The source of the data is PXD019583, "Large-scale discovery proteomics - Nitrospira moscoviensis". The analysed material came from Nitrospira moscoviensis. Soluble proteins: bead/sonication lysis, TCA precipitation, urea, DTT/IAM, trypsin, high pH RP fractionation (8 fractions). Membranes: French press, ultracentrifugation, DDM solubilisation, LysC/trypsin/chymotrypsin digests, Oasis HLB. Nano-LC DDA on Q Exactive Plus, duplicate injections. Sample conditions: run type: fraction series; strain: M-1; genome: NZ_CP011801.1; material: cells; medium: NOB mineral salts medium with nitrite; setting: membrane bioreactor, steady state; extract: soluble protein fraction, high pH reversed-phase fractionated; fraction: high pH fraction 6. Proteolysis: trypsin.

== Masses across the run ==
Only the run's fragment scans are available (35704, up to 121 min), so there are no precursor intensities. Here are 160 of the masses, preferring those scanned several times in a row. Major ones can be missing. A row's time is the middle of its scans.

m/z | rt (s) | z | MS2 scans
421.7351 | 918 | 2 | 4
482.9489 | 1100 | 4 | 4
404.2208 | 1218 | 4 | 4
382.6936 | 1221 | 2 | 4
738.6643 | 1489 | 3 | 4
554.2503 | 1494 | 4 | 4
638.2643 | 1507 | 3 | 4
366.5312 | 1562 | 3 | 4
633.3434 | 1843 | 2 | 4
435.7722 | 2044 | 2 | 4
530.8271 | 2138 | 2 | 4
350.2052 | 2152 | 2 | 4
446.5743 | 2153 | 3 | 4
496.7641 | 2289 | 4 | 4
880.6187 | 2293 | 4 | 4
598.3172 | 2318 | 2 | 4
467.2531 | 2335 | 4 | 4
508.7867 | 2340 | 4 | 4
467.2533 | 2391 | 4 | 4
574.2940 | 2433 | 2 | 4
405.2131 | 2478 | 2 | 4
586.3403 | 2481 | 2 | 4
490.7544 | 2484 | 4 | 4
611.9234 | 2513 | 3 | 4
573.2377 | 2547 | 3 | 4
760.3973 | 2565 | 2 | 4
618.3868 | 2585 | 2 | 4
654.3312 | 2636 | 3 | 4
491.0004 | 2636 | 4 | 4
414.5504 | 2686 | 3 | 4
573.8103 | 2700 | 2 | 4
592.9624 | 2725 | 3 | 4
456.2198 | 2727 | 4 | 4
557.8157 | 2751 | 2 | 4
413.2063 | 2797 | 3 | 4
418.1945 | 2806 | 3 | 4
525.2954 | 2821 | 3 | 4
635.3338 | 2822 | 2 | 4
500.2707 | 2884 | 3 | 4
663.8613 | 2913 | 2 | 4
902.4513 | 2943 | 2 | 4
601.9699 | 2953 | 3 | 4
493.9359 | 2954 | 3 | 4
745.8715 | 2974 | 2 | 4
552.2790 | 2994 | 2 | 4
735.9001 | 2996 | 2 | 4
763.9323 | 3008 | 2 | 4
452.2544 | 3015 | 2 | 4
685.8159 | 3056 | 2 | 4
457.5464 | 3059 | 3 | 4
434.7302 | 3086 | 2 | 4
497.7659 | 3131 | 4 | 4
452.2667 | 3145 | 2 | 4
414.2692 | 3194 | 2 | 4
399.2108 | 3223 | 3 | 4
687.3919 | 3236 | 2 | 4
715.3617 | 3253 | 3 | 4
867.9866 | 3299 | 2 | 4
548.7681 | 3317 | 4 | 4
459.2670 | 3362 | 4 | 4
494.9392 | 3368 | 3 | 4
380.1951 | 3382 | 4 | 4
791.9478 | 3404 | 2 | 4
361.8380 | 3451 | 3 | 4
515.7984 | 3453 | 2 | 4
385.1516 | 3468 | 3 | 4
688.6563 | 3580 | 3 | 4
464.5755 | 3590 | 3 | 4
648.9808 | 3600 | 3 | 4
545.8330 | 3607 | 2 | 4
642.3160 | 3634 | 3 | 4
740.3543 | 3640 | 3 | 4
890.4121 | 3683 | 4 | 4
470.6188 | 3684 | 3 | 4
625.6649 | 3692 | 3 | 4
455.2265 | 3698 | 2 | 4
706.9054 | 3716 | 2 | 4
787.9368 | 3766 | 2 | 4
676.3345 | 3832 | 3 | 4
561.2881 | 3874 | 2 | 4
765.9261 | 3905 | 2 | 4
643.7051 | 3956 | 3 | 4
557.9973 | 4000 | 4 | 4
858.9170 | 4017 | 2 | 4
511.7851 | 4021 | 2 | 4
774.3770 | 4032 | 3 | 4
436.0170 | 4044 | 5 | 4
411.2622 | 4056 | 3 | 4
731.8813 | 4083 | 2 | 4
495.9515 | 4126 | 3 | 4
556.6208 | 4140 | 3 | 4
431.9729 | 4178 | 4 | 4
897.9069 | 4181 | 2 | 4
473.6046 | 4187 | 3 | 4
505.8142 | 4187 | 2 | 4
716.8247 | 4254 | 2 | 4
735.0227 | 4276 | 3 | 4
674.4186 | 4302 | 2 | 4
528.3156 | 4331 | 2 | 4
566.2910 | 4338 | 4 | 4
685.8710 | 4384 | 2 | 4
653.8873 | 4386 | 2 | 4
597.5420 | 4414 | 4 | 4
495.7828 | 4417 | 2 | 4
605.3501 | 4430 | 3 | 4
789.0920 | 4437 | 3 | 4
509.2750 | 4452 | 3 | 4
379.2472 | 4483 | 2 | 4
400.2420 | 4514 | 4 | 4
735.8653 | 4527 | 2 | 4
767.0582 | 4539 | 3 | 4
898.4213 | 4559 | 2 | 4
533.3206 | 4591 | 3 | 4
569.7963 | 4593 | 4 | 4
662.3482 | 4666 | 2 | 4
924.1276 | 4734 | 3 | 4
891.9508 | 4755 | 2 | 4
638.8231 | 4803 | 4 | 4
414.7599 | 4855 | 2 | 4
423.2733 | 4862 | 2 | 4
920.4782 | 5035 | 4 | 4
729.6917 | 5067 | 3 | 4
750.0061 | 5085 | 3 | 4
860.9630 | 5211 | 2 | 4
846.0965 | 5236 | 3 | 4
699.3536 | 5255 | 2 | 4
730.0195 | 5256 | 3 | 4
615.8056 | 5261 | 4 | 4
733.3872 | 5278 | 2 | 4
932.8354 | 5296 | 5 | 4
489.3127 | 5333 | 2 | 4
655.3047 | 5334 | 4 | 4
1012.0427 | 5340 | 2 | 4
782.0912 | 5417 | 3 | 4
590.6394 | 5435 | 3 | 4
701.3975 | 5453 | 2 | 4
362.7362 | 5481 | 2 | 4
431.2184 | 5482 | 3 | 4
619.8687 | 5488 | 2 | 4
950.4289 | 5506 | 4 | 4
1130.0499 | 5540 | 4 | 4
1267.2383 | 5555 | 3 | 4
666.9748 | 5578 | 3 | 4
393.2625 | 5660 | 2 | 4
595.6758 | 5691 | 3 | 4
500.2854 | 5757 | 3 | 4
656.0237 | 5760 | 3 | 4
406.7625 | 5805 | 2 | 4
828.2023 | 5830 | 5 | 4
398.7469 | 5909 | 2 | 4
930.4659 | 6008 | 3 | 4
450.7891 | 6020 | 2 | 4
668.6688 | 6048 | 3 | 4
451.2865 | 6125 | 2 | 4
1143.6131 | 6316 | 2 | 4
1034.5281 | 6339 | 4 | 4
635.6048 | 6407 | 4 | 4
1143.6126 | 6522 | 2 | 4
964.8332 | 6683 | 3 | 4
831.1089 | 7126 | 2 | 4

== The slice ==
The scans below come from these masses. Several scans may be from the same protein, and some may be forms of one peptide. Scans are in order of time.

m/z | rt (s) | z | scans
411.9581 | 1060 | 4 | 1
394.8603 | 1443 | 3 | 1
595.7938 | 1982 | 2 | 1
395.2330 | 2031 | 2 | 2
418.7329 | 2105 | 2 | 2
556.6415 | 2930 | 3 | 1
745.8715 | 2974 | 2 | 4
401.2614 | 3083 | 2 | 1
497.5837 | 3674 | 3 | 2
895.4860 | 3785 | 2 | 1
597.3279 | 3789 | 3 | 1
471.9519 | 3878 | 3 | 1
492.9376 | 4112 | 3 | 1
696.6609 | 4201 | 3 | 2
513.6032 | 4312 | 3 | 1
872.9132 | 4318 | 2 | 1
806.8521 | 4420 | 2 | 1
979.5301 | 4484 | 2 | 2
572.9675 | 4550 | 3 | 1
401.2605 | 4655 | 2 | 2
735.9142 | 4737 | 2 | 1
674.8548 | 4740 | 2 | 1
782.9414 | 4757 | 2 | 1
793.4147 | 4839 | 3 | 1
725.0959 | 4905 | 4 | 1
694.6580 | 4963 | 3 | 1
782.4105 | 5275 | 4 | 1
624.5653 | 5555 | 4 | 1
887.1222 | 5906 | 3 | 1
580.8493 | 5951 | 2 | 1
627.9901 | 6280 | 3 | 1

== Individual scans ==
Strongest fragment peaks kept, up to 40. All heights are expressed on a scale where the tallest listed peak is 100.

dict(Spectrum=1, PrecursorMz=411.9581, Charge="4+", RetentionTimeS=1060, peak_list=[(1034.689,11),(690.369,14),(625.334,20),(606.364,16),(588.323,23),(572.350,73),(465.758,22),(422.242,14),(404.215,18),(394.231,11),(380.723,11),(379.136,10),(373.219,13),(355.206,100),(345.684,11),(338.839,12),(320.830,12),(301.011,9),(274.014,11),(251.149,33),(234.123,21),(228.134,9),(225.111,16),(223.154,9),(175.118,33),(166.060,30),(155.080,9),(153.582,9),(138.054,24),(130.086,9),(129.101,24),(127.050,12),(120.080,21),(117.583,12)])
Assigned peaks:
355.206: y3-H2O
175.118: y1
465.758: y8++
120.080: imm F
625.334: y11++
422.242: y7++
373.219: y3
379.136: b4-NH3
228.134: y4-NH3++
Proposed peptide: GNSHFATSTNRVPTR - 0.90

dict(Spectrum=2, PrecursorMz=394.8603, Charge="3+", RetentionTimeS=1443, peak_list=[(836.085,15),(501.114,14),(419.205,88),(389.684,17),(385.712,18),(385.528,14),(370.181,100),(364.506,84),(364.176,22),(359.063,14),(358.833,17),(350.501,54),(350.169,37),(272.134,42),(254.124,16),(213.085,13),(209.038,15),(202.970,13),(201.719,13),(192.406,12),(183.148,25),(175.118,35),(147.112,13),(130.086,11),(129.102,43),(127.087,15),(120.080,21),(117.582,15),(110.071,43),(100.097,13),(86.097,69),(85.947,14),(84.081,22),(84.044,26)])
Assigned peaks: no assignments
Proposed peptide: unidentified

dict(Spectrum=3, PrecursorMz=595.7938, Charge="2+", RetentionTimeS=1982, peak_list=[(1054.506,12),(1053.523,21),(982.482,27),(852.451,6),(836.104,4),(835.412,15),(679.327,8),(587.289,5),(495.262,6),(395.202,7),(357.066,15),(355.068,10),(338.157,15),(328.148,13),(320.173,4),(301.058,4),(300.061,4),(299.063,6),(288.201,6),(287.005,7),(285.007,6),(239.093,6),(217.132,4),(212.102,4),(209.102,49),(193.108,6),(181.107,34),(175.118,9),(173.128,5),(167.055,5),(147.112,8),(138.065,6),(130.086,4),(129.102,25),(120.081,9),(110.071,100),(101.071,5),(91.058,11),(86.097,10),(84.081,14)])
Assigned peaks:
110.071: imm H
209.102: b2
181.107: a2
982.482: y8
1053.523: y9
338.157: b3-H2O
835.412: y7
120.081: imm F
175.118: y1
679.327: y5
395.202: y3
Proposed peptide: HAFGVFHGYR - 0.99

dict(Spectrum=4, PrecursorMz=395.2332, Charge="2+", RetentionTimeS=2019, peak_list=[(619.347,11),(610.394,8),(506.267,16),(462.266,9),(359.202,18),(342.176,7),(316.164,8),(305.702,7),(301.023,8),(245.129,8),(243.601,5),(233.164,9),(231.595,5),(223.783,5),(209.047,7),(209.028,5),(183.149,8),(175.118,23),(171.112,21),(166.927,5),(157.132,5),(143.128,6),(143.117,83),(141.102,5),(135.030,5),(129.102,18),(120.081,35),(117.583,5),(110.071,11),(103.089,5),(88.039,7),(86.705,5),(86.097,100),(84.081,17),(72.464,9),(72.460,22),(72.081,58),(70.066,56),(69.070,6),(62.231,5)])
Assigned peaks:
86.097: imm L/I
143.117: a2
72.081: imm V
70.066: imm P
120.081: imm F
175.118: y1
171.112: b2
359.202: y3
506.267: y4
619.347: y5
245.129: y4-NH3++
342.176: y3-NH3
Proposed peptide: AVLFPSR - 0.95

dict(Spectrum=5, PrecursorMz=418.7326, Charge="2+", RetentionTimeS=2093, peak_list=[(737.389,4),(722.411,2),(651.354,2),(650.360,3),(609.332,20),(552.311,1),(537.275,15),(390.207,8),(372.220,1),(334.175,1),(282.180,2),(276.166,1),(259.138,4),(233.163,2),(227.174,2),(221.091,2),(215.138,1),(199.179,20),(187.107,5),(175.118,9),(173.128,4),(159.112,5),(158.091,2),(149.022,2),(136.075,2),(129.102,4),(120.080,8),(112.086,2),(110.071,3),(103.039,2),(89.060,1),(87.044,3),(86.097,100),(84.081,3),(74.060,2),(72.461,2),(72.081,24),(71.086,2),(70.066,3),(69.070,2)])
Assigned peaks:
86.097: imm L/I
72.081: imm V
537.275: y5
175.118: y1
120.080: imm F
390.207: y4
187.107: b2
159.112: a2
737.389: y7
650.360: y6
158.091: y1-NH3
282.180: b3-H2O
112.086: imm R-NH3
Proposed peptide: VSIFGSAR - 0.99

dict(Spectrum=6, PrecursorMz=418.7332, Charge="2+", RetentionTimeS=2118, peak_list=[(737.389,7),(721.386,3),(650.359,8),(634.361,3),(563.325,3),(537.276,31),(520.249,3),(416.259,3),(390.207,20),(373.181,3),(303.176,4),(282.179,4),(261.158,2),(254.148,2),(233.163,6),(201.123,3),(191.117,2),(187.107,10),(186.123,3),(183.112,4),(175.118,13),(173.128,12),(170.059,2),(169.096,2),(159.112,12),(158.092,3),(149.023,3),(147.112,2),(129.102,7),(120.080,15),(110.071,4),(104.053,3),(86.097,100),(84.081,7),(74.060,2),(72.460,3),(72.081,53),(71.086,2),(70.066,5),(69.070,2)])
Same precursor as scan 5 and at about the same time. Recurring here: scan 5's b2, y1, y4, y5, y6 and y7.
Assigned peaks:
86.097: imm L/I
72.081: imm V
537.276: y5
390.207: y4
120.080: imm F
175.118: y1
159.112: a2
187.107: b2
650.359: y6
737.389: y7
233.163: IF-CO internal
282.179: b3-H2O
158.092: y1-NH3
373.181: y4-NH3
520.249: y5-NH3
261.158: IF internal
169.096: b2-H2O
Proposed peptide: VSIFGSAR - 0.99
Looks chimeric with: LSAFIAGR [z=2] - b2 201.123, y3 303.176, y4 416.259, y5 563.325, y6 634.361

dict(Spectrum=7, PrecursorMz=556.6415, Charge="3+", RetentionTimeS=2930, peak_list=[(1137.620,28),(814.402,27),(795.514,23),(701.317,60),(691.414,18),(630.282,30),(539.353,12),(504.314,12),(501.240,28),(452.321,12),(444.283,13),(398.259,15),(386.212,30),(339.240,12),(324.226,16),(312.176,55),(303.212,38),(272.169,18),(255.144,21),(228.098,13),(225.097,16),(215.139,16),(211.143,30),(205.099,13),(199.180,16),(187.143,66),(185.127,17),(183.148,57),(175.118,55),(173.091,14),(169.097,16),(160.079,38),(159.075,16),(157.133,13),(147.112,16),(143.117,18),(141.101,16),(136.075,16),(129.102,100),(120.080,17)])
Assigned peaks:
701.317: y6
175.118: y1
386.212: y3
630.282: y5
1137.620: y10
501.240: y4
814.402: y7
255.144: y2-NH3
272.169: y2
324.226: PIL internal
205.099: a2
452.321: KPIL internal
339.240: KPI internal
Proposed peptide: MTAVKPILLAEDNPR - 0.99

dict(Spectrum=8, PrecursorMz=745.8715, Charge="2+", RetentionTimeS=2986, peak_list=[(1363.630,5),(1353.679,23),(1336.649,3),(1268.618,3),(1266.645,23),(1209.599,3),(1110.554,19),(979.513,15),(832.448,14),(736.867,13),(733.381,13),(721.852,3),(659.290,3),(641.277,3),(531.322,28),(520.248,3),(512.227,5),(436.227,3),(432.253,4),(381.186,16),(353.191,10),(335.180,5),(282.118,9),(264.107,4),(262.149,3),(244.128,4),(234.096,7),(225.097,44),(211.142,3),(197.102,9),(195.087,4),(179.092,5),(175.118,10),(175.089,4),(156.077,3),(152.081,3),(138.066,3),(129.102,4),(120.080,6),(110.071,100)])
Assigned peaks:
110.071: imm H
225.097: b2
531.322: y5
1266.645: y12
1353.679: y13
1110.554: y10
381.186: b4
979.513: y9
832.448: y8
736.867: precursor-H2O++
733.381: y7
353.191: a4
175.118: y1
282.118: b3
197.102: a2
120.080: imm F
512.227: b5
264.107: b3-H2O
432.253: y4
244.128: SGV internal
659.290: b6
262.149: y2
1336.649: y13-NH3
641.277: b6-H2O
Proposed peptide: HSGVMFVSDVAVSR - 0.99

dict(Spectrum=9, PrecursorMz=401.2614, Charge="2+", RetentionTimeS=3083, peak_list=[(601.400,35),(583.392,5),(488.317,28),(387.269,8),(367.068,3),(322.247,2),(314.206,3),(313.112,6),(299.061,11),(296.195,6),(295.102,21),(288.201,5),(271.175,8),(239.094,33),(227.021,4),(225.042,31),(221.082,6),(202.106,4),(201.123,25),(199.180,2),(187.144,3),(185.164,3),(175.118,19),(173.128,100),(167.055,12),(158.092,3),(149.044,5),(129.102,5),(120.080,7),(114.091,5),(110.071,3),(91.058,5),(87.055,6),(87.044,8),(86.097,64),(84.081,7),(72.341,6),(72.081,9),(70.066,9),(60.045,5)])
Assigned peaks:
173.128: a2
86.097: imm L/I
601.400: y5
488.317: y4
201.123: b2
175.118: y1
72.081: imm V
387.269: y3
271.175: y2-NH3
296.195: b3-H2O
583.392: y5-H2O
60.045: a1
288.201: y2
158.092: y1-NH3
314.206: b3
Proposed peptide: SLLTVLR - 0.99

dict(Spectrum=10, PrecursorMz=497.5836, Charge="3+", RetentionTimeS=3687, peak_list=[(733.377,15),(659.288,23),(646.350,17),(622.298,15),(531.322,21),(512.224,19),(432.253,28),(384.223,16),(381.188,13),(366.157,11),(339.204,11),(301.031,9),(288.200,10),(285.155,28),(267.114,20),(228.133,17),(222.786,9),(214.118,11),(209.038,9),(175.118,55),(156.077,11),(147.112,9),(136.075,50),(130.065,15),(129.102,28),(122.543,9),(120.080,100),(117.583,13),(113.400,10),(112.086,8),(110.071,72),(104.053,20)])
Same neutral mass as scan 8, at another charge, but 12 min later. The peaks in common include that scan's b4, b5, b6, y1, y4, y5 and y7.
Assigned peaks:
120.080: imm F
110.071: imm H
175.118: y1
432.253: y4
659.288: b6
531.322: y5
104.053: imm M
512.224: b5
646.350: y6
733.377: y7
381.188: b4
112.086: imm R-NH3
Proposed peptide: HSGVMFVSDVAVSR - 0.99

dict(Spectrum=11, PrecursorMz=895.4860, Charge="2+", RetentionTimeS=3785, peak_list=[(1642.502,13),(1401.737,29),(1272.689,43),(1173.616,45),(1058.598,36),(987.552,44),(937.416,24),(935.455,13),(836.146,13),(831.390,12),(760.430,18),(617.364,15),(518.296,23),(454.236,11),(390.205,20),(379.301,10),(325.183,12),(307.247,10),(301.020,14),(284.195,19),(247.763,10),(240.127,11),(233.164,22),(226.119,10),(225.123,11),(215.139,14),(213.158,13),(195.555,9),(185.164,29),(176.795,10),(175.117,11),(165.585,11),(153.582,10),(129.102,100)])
Assigned peaks:
1173.616: y12
987.552: y10
1272.689: y13
1058.598: y11
1401.737: y14
185.164: VL-CO internal
518.296: b4
233.164: a2
284.195: AVL internal
760.430: y7
617.364: b5
213.158: VL internal
175.117: y1
Proposed peptide: FLKEVDAGAVLVNASTR - 0.90

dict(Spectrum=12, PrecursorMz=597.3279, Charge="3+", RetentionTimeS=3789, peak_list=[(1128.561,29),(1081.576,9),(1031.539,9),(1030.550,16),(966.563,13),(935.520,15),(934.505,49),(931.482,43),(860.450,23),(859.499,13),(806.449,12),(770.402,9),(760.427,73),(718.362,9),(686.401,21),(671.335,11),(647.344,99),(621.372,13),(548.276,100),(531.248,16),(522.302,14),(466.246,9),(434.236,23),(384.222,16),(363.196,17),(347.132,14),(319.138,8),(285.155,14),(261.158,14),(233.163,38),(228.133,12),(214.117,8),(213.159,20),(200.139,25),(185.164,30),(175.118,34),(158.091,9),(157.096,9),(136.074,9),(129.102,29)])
Assigned peaks:
548.276: y5
647.344: y6
760.427: y7
931.482: b9
233.163: a2
175.118: y1
185.164: VL-CO internal
860.450: b8
434.236: y4
213.159: VL internal
363.196: y3
531.248: y5-NH3
1030.550: b10
261.158: b2
285.155: VNA internal
859.499: y8
228.133: GAV internal
158.091: y1-NH3
466.246: b9++
214.117: VN internal
Proposed peptide: FLKEVDAGAVLVNASTR - 0.99

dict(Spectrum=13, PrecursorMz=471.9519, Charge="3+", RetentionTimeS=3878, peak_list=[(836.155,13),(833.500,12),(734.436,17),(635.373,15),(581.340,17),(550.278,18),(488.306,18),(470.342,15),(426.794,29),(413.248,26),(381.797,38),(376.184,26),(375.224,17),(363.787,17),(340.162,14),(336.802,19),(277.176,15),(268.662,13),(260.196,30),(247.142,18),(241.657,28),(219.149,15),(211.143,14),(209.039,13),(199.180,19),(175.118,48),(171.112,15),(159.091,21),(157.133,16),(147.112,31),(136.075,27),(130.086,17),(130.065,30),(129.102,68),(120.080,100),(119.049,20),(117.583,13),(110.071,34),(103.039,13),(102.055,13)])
Assigned peaks:
120.080: imm F
129.102: y1-H2O
147.112: y1
260.196: y2
413.248: b4
376.184: FLD internal
247.142: b5-NH3++
488.306: y4
581.340: b6
375.224: y3
734.436: y6
130.086: y1-NH3
635.373: y5
340.162: GNPA internal
833.500: y7
Proposed peptide: LKGNPAVVFLDLK - 0.99

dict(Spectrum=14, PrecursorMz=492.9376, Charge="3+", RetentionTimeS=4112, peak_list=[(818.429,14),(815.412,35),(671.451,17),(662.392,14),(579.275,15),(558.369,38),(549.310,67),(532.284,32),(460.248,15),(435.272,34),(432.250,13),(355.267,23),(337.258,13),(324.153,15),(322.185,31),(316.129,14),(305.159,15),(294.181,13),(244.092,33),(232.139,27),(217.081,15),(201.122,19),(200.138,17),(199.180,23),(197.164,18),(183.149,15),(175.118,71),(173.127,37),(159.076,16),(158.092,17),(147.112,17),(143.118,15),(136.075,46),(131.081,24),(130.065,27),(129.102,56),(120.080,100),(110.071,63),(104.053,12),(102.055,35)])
Assigned peaks:
120.080: imm F
175.118: y1
549.310: y4
173.127: IS-CO internal
815.412: b7
102.055: imm E
435.272: y3
532.284: y4-NH3
322.185: y2
355.267: b3
201.122: IS internal
158.092: y1-NH3
305.159: y2-NH3
217.081: SE internal
662.392: y5
337.258: b3-H2O
Proposed peptide: KLISEEDLNLFR - 0.99

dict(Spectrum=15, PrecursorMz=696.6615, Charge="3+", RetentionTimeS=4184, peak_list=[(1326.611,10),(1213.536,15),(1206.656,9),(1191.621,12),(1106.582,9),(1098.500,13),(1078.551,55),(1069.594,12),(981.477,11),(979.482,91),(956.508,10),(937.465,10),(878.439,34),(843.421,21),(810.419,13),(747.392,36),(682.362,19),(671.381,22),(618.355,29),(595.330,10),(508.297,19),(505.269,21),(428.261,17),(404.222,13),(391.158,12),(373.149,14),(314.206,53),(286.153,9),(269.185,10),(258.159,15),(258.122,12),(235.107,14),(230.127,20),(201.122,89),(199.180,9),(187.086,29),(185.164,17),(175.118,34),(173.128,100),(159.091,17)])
Assigned peaks:
175.118: y1
230.127: a2
508.297: y4
682.362: y6
159.091: imm W
1213.536: y10
373.149: b3
810.419: y7
1098.500: y9
258.122: b2
391.158: DFQ internal
595.330: y5
1326.611: y11
Proposed peptide: AWDFQLIDC[Carbamidomethyl]QQSSPHVR selected as M+1 - 0.99

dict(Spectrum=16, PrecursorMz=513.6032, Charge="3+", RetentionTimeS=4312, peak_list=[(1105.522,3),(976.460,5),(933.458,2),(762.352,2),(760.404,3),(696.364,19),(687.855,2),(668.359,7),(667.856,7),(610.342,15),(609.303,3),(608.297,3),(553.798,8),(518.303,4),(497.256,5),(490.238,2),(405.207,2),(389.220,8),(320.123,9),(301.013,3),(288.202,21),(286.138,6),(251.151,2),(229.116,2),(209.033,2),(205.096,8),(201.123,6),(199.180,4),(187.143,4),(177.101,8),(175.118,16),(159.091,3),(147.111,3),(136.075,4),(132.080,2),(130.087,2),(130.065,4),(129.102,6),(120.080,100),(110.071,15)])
Assigned peaks:
120.080: imm F
288.202: y2
696.364: y12++
175.118: y1
610.342: y10++
320.123: b3
205.096: b2
389.220: y6++
553.798: y9++
177.101: a2
668.359: y11++ M+1
667.856: y11++
201.123: LS internal
286.138: GDL internal
497.256: y8++
1105.522: b10-NH3
760.404: y6-NH3
229.116: DL internal
687.855: y12-NH3++
490.238: EGRF internal
Proposed peptide: FGDLLSEGRFELR - 0.99

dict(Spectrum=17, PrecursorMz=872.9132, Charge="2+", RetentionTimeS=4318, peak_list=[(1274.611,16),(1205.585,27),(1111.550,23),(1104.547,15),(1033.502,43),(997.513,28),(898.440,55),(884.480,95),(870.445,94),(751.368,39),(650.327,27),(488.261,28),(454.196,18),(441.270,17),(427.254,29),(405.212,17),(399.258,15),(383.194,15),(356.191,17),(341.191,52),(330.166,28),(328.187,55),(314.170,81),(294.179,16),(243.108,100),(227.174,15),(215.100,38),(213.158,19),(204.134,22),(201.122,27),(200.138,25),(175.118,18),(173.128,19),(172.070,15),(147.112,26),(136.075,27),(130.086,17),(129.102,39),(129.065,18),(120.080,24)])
Assigned peaks:
243.108: b3
898.440: y7
751.368: y6
129.102: y1-H2O
997.513: y8
136.075: imm Y
650.327: y5
147.112: y1
120.080: imm F
1111.550: y9
454.196: b5-NH3
129.065: b2
405.212: y3-NH3
130.086: y1-NH3
356.191: b4
294.179: y2
1274.611: y10
Proposed peptide: AGNLDYNVFTNNQFK - 0.99
Looks chimeric with: VDVLLTAYPGEVFHGK [z=2] - y2 204.134, b2 215.100, b3 314.170, y3 341.191, b4 427.254, y4 488.261, y8 870.445, y9 1033.502, y10 1104.547, y11 1205.585

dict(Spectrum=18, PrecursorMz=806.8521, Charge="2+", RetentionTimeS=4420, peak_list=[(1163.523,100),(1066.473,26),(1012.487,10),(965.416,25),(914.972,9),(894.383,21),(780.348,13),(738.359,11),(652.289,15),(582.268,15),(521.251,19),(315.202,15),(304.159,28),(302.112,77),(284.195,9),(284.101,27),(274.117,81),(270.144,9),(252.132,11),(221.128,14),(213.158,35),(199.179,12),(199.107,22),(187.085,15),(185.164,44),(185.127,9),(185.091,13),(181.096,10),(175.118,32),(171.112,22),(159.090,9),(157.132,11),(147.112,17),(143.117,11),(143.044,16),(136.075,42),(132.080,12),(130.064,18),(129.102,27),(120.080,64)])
Assigned peaks:
1163.523: y10
274.117: a2
302.112: b2
120.080: imm F
175.118: y1
284.101: b2-H2O
1066.473: y9
965.416: y8
199.107: PT internal
171.112: PT-CO internal
894.383: y7
521.251: y4
652.289: y5
582.268: y10++
780.348: y6
252.132: PTA-H2O internal
181.096: PT-H2O internal
159.090: imm W
270.144: PTA internal
Proposed peptide: DWFPTANQMSC[Carbamidomethyl]VR selected as M+1 - 0.99

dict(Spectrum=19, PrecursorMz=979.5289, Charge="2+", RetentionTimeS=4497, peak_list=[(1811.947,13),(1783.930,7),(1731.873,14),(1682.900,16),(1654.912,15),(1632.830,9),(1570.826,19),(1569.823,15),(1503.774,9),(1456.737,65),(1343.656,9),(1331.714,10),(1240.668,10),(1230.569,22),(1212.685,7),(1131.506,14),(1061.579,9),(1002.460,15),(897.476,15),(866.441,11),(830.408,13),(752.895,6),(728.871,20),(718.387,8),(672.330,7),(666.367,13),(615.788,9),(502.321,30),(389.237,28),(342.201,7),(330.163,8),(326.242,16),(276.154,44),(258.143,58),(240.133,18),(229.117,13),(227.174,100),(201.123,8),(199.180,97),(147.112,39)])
Assigned peaks:
227.174: b2
199.180: a2
1456.737: b13
258.143: y2-H2O
276.154: y2
147.112: y1
502.321: y4
389.237: y3
728.871: b13++
1570.826: b14 M+1
1682.900: b15
326.242: b3
1654.912: a15
1569.823: b14
897.476: b8
1731.873: y15
229.117: VE internal
666.367: y11++
1811.947: b16
866.441: y15++
1331.714: y11
1240.668: b11
1632.830: y14
1503.774: y13
1061.579: y9
718.387: y6
330.163: TDL internal
201.123: VT internal
342.201: IVE internal
Proposed peptide: IIVEGDNRPFVTDLLEK - 0.99

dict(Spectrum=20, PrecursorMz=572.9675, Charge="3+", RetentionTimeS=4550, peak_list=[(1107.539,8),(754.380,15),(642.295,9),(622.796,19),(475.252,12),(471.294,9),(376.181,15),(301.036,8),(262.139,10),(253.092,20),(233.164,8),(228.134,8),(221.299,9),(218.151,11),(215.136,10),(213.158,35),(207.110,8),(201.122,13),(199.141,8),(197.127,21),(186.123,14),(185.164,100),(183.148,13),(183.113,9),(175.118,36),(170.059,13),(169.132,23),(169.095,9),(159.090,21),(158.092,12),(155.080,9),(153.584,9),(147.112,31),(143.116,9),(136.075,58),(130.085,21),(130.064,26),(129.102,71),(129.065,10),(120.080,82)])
Assigned peaks:
185.164: a2
120.080: imm F
129.102: y1-H2O
213.158: b2
147.112: y1
130.085: y1-NH3
622.796: y10++
376.181: y3
475.252: y4
262.139: y2
1107.539: y9
Proposed peptide: LVLFHDEFQLVNDK - 0.99

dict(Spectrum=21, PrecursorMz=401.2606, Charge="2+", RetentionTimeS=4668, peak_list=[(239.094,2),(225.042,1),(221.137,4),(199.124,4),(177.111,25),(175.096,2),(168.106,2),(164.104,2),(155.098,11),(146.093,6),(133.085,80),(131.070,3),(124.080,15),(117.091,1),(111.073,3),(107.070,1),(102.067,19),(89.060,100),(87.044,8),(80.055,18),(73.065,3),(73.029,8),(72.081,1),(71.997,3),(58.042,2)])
Assigned peaks:
72.081: imm V
Proposed peptide: SLLTVLR - 0.60 / other - 0.40

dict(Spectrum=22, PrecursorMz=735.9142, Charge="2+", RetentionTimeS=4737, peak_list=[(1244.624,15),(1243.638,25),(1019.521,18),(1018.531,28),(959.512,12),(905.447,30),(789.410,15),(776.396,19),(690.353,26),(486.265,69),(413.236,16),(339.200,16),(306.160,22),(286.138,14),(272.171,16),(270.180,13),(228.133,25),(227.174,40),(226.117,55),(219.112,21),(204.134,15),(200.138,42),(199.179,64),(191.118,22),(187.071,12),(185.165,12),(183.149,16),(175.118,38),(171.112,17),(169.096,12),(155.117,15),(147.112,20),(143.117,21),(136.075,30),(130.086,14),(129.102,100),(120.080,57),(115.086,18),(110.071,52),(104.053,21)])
Assigned peaks:
129.102: y1-H2O
486.265: y5
199.179: a2
120.080: imm F
227.174: b2
690.353: y7
147.112: y1
413.236: b4
789.410: y8
204.134: y2
286.138: ADV internal
130.086: y1-NH3
270.180: VGL internal
959.512: y10
Proposed peptide: LLADVGLVGFPNAGK - 0.99

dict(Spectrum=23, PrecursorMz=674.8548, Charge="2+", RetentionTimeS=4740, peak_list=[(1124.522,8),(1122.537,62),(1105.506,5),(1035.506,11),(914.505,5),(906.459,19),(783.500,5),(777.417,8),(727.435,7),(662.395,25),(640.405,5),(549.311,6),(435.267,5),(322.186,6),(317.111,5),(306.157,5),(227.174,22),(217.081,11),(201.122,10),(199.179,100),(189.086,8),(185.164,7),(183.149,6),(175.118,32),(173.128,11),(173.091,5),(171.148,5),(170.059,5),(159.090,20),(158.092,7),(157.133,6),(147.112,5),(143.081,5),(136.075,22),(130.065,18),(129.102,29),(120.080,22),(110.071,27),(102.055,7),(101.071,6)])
Relative to scan 14, this peptide measures about 128.10 Da lighter. Recurring here: that scan's y1, y2, y3, y4 and y5. Shifted by that mass: scan 14's b3 to 227.174 (b2 here).
Assigned peaks:
199.179: a2
1122.537: y9
175.118: y1
662.395: y5
227.174: b2
120.080: imm F
906.459: y7
173.128: IS-CO internal
1035.506: y8
217.081: SE internal
201.122: IS internal
189.086: SE-CO internal
777.417: y6
158.092: y1-NH3
102.055: imm E
322.186: y2
549.311: y4
435.267: y3
1105.506: y9-NH3
Proposed peptide: LISEEDLNLFR - 0.99

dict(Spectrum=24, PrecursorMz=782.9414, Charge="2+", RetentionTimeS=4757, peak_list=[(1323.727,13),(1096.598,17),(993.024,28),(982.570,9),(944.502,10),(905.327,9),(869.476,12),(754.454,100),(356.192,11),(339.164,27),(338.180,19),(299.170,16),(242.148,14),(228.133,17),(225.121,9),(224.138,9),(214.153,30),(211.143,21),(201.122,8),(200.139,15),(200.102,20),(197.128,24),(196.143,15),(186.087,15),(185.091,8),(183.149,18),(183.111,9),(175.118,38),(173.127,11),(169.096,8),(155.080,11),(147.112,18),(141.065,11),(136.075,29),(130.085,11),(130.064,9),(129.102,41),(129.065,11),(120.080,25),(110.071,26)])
Assigned peaks:
754.454: y7
175.118: y1
214.153: a2
339.164: b3-NH3
338.180: b3-H2O
1096.598: y10
228.133: IN internal
299.170: LNA internal
200.139: IN-CO internal
186.087: NA internal
242.148: b2
1323.727: y12
869.476: y8
356.192: b3
225.121: b2-NH3
224.138: b2-H2O
982.570: y9
169.096: PA internal
Proposed peptide: QININLDPALLNAR - 0.99

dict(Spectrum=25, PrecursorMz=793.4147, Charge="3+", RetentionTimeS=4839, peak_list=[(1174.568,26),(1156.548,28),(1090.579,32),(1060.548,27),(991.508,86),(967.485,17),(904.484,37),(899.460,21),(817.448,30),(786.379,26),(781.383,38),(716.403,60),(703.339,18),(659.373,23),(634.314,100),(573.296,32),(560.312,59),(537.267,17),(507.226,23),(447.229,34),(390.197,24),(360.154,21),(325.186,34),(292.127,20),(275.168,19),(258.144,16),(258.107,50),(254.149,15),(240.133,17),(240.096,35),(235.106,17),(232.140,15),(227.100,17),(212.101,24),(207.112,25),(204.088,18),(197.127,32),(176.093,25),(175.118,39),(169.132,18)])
Assigned peaks:
991.508: y10
716.403: y7
560.312: y5
258.107: b2
175.118: y1
904.484: y9
240.096: b2-H2O
447.229: y4
1090.579: y11
817.448: y8
1156.548: b10-H2O
1174.568: b10
659.373: y6
703.339: PPHELE internal
240.133: TGV-H2O internal
537.267: b9++
258.144: TGV internal
232.140: y2
Proposed peptide: EQIPPHELETIVSSTGVLSQGR selected as M+1 - 0.99

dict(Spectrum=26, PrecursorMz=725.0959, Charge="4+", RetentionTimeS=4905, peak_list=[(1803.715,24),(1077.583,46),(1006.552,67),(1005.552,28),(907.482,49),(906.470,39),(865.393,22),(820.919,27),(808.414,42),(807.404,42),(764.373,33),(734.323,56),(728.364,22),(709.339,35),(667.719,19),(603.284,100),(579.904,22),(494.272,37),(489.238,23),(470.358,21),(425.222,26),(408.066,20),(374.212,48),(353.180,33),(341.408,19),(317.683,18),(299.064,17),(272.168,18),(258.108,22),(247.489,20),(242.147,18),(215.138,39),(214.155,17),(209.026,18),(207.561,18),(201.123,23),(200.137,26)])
Assigned peaks:
603.284: y5
734.323: y6
374.212: y3
494.272: b4
489.238: y4
728.364: b13++
Proposed peptide: KLDHPALTPDETHALIYDMMNDAQR selected as M+2 - 0.90

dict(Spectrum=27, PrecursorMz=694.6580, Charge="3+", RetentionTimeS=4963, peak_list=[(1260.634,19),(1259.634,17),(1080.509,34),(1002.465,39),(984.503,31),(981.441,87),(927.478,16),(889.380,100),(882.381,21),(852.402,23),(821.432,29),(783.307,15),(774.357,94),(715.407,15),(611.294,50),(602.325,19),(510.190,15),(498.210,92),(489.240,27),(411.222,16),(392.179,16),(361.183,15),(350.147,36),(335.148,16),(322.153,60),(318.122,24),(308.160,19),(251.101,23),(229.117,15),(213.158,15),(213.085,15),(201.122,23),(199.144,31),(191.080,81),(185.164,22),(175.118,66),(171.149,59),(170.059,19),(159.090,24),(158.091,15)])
Assigned peaks:
889.380: y6
774.357: y5
498.210: y3
981.441: b9
175.118: y1
171.149: a2
611.294: y4
1002.465: y7
1080.509: b10
199.144: b2
318.122: y2-NH3
201.122: EV-CO internal
852.402: b8
185.164: VL-CO internal
392.179: LDY internal
335.148: y2
229.117: EV internal
158.091: y1-NH3
213.158: VL internal
Proposed peptide: VVLC[Carbamidomethyl]HDGAEVLDYLYC[Carbamidomethyl]R - 0.99
Looks chimeric with: YWLDGGKFQGPDLLGAGER [z=3] - b2 350.147, y3 361.183, y5 489.240, y6 602.325, y7 715.407, y9 927.478, y10 984.503, y12 1259.634

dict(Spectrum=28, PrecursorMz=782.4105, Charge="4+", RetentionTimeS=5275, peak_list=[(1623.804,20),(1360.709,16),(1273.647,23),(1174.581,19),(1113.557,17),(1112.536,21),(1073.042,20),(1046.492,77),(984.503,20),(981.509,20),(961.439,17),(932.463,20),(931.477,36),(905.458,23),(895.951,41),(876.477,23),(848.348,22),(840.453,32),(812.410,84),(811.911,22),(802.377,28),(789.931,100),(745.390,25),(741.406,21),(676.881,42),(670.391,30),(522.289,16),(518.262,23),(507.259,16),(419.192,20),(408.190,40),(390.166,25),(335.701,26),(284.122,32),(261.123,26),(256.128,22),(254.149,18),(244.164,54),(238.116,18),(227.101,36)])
Assigned peaks:
789.931: y15++
244.164: a3
676.881: y13++
931.477: y18-NH3++
840.453: y16++
284.122: PEG internal
670.391: y5
335.701: y5++
741.406: y14++
984.503: b29+++
981.509: y9-NH3
254.149: b3-H2O
Proposed peptide: LSATALHFPPPDQATPEGLLAVGGDLRPER selected as M+1 - 0.60 / other - 0.40

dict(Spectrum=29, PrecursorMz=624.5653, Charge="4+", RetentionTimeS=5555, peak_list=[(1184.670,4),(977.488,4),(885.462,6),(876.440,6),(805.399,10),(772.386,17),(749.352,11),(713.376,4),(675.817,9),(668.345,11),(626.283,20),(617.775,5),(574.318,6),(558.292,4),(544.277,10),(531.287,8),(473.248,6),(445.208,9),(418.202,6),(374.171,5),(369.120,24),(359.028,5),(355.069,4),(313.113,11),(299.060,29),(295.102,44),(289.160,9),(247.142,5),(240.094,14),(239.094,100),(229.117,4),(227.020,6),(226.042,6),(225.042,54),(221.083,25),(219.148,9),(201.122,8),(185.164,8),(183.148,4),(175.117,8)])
Assigned peaks:
626.283: y10++
772.386: b7
668.345: y5
749.352: y12++
544.277: PFEAV internal
805.399: y6
445.208: PFEA internal
675.817: y11++
289.160: y2
531.287: y4
175.117: y1
885.462: b8
876.440: y7
418.202: y3
374.171: PFE internal
617.775: y10-NH3++
977.488: y8
183.148: a2
558.292: b5
Proposed peptide: LPFEAVDLIFVC[Carbamidomethyl]NTAHHLENR - 0.99

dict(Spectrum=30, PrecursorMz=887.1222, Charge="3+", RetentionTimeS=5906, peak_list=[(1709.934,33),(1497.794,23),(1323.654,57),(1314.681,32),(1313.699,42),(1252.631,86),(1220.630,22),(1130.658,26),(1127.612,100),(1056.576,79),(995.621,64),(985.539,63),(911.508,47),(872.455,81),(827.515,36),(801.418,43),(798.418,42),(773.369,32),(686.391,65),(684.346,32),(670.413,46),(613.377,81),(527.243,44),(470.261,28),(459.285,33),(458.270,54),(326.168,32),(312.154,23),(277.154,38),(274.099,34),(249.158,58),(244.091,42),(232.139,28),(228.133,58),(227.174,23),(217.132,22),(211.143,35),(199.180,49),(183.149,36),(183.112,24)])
Assigned peaks:
1252.631: y10
228.133: b3
1323.654: y11
911.508: y7
798.418: y6
684.346: y5-NH3
470.261: b5
Proposed peptide: AGVLEVAVSDAGPGIAPEDLPHIFER - 0.60 / other - 0.40

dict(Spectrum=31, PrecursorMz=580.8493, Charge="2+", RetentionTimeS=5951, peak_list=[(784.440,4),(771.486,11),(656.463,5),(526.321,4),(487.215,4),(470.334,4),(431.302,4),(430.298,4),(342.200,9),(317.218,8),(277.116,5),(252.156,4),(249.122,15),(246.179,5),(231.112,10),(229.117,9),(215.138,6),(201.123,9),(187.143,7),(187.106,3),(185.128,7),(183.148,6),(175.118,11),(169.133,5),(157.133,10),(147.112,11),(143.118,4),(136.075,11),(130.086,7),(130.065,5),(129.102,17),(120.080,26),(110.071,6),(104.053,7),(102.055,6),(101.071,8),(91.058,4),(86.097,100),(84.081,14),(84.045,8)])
Assigned peaks:
86.097: imm L/I
120.080: imm F
129.102: y1-H2O
249.122: a2
84.081: imm K-NH3
771.486: y7
147.112: y1
157.133: LA-CO internal
201.123: LD-CO internal
342.200: LDL internal
229.117: LD internal
84.045: imm E-H2O
317.218: y3
130.086: y1-NH3
185.128: LA internal
102.055: a1
656.463: y6
246.179: y2
277.116: b2
487.215: b4-H2O
430.298: y4
Proposed peptide: EFLDLILAVK - 0.99

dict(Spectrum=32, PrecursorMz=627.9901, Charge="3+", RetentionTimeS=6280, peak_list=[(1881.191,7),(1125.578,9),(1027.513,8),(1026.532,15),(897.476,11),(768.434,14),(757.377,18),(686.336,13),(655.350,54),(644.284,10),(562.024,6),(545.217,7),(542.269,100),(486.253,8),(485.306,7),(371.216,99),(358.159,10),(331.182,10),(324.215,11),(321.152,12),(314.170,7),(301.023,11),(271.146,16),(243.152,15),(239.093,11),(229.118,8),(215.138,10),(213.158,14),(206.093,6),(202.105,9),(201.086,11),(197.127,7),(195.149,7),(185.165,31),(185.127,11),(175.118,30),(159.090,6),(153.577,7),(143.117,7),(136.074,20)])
Assigned peaks:
542.269: y4
655.350: y5
185.165: a2
175.118: y1
136.074: imm Y
757.377: b8
1026.532: y8
768.434: y6
213.158: b2
686.336: b7
321.152: y2-NH3
897.476: y7
201.086: AE internal
358.159: VEE internal
1125.578: y9
486.253: b5
229.118: VE internal
195.149: b2-H2O
Proposed peptide: IVDSAEAAVEEILGFYR - 0.99

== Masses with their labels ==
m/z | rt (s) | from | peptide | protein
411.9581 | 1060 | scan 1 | GNSHFATSTNRVPTR | obg
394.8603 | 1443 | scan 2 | unknown | -
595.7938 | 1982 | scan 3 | HAFGVFHGYR | AMP nucleosidase (A0A0K2GIH1)
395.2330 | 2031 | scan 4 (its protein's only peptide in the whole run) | AVLFPSR | aat (rests on one peptide)
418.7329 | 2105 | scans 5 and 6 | VSIFGSAR | AMP nucleosidase (A0A0K2GIH1)
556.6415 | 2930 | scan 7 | MTAVKPILLAEDNPR | Signal transduction response regulator, receiver domain (A0A0K2G6V8)
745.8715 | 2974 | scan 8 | HSGVMFVSDVAVSR | Nitrogen regulatory protein P-II (A0A0K2GEN6)
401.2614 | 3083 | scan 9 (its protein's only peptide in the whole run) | SLLTVLR | folK (rests on one peptide)
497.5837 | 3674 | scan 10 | HSGVMFVSDVAVSR | Nitrogen regulatory protein P-II (A0A0K2GEN6)
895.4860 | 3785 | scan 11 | FLKEVDAGAVLVNASTR | proA
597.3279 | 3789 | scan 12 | FLKEVDAGAVLVNASTR | proA
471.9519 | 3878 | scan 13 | LKGNPAVVFLDLK | Signal transduction response regulator, receiver domain (A0A0K2G6V8)
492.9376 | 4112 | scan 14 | KLISEEDLNLFR | AMP nucleosidase (A0A0K2GIH1)
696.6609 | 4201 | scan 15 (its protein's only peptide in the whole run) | AWDFQLIDC[Carbamidomethyl]QQSSPHVR selected as M+1 | aat (rests on one peptide)
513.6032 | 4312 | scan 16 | FGDLLSEGRFELR | AMP nucleosidase (A0A0K2GIH1)
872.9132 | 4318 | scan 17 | AGNLDYNVFTNNQFK | acrB
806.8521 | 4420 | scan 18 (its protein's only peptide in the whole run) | DWFPTANQMSC[Carbamidomethyl]VR selected as M+1 | Uncharacterized protein (A0A0K2G6H1) (rests on one peptide)
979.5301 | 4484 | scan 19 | IIVEGDNRPFVTDLLEK | Nitrogen regulatory protein P-II (A0A0K2GEN6)
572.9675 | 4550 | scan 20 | LVLFHDEFQLVNDK | histidine kinase (A0A0K2GCH3)
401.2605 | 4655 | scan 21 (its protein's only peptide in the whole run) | SLLTVLR (uncertain) | folK, if the peptide is right (rests on one peptide)
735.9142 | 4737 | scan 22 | LLADVGLVGFPNAGK | obg
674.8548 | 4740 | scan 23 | LISEEDLNLFR | AMP nucleosidase (A0A0K2GIH1)
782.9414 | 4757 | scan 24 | QININLDPALLNAR | acrB
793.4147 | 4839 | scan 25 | EQIPPHELETIVSSTGVLSQGR selected as M+1 | acrB
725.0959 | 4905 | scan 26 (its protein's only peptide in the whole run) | KLDHPALTPDETHALIYDMMNDAQR selected as M+2 | pilT (rests on one peptide)
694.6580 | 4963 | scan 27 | VVLC[Carbamidomethyl]HDGAEVLDYLYC[Carbamidomethyl]R | Signal transduction response regulator, receiver domain (A0A0K2G6V8)
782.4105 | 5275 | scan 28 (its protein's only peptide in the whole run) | LSATALHFPPPDQATPEGLLAVGGDLRPER selected as M+1 (uncertain) | aat, if the peptide is right (rests on one peptide)
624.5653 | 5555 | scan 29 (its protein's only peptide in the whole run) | LPFEAVDLIFVC[Carbamidomethyl]NTAHHLENR | smtA (rests on one peptide)
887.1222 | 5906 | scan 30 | AGVLEVAVSDAGPGIAPEDLPHIFER (uncertain) | histidine kinase (A0A0K2GCH3), if the peptide is right
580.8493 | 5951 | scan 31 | EFLDLILAVK | proA
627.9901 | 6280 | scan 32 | IVDSAEAAVEEILGFYR | AMP nucleosidase (A0A0K2GIH1)

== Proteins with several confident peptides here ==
- Scans 1 and 22: 2 peptides of GTPase Obg (obg, A0A0K2GA07). These scans cover residues 125-139 and 157-171 of its 341 residues.
- Scans 3, 5, 6, 14, 16, 23 and 32: 6 peptides of AMP nucleosidase (NITMOv2_4287, A0A0K2GIH1). These scans cover residues 73-82, 87-94, 239-267 and 299-311 of its 351 residues.
- Scans 4 and 15: 2 peptides of Leucyl/phenylalanyl-tRNA--protein transferase (aat, A0A0K2GJD6). These scans cover residues 61-67 and 179-195 of its 229 residues. Scan 28 may belong here too.
- Scans 7, 13 and 27: 3 peptides of Signal transduction response regulator, receiver domain (NITMOv2_0154, A0A0K2G6V8). These scans cover residues 1-15, 33-49 and 56-68 of its 151 residues.
- Scans 8, 10 and 19: 2 peptides of Nitrogen regulatory protein P-II (NITMOv2_3003, A0A0K2GEN6). These scans cover residues 6-22 and 81-94 of its 98 residues.
- Scans 11, 12 and 31: 2 peptides of Gamma-glutamyl phosphate reductase (proA, A0A0K2GFW8). These scans cover residues 332-341 and 375-391 of its 437 residues.
- Scans 17, 24 and 25: 3 peptides of Acriflavin resistance protein acrB (acrB, A0A0K2G7X4). These scans cover residues 183-196, 221-235 and 594-615 of its 1062 residues.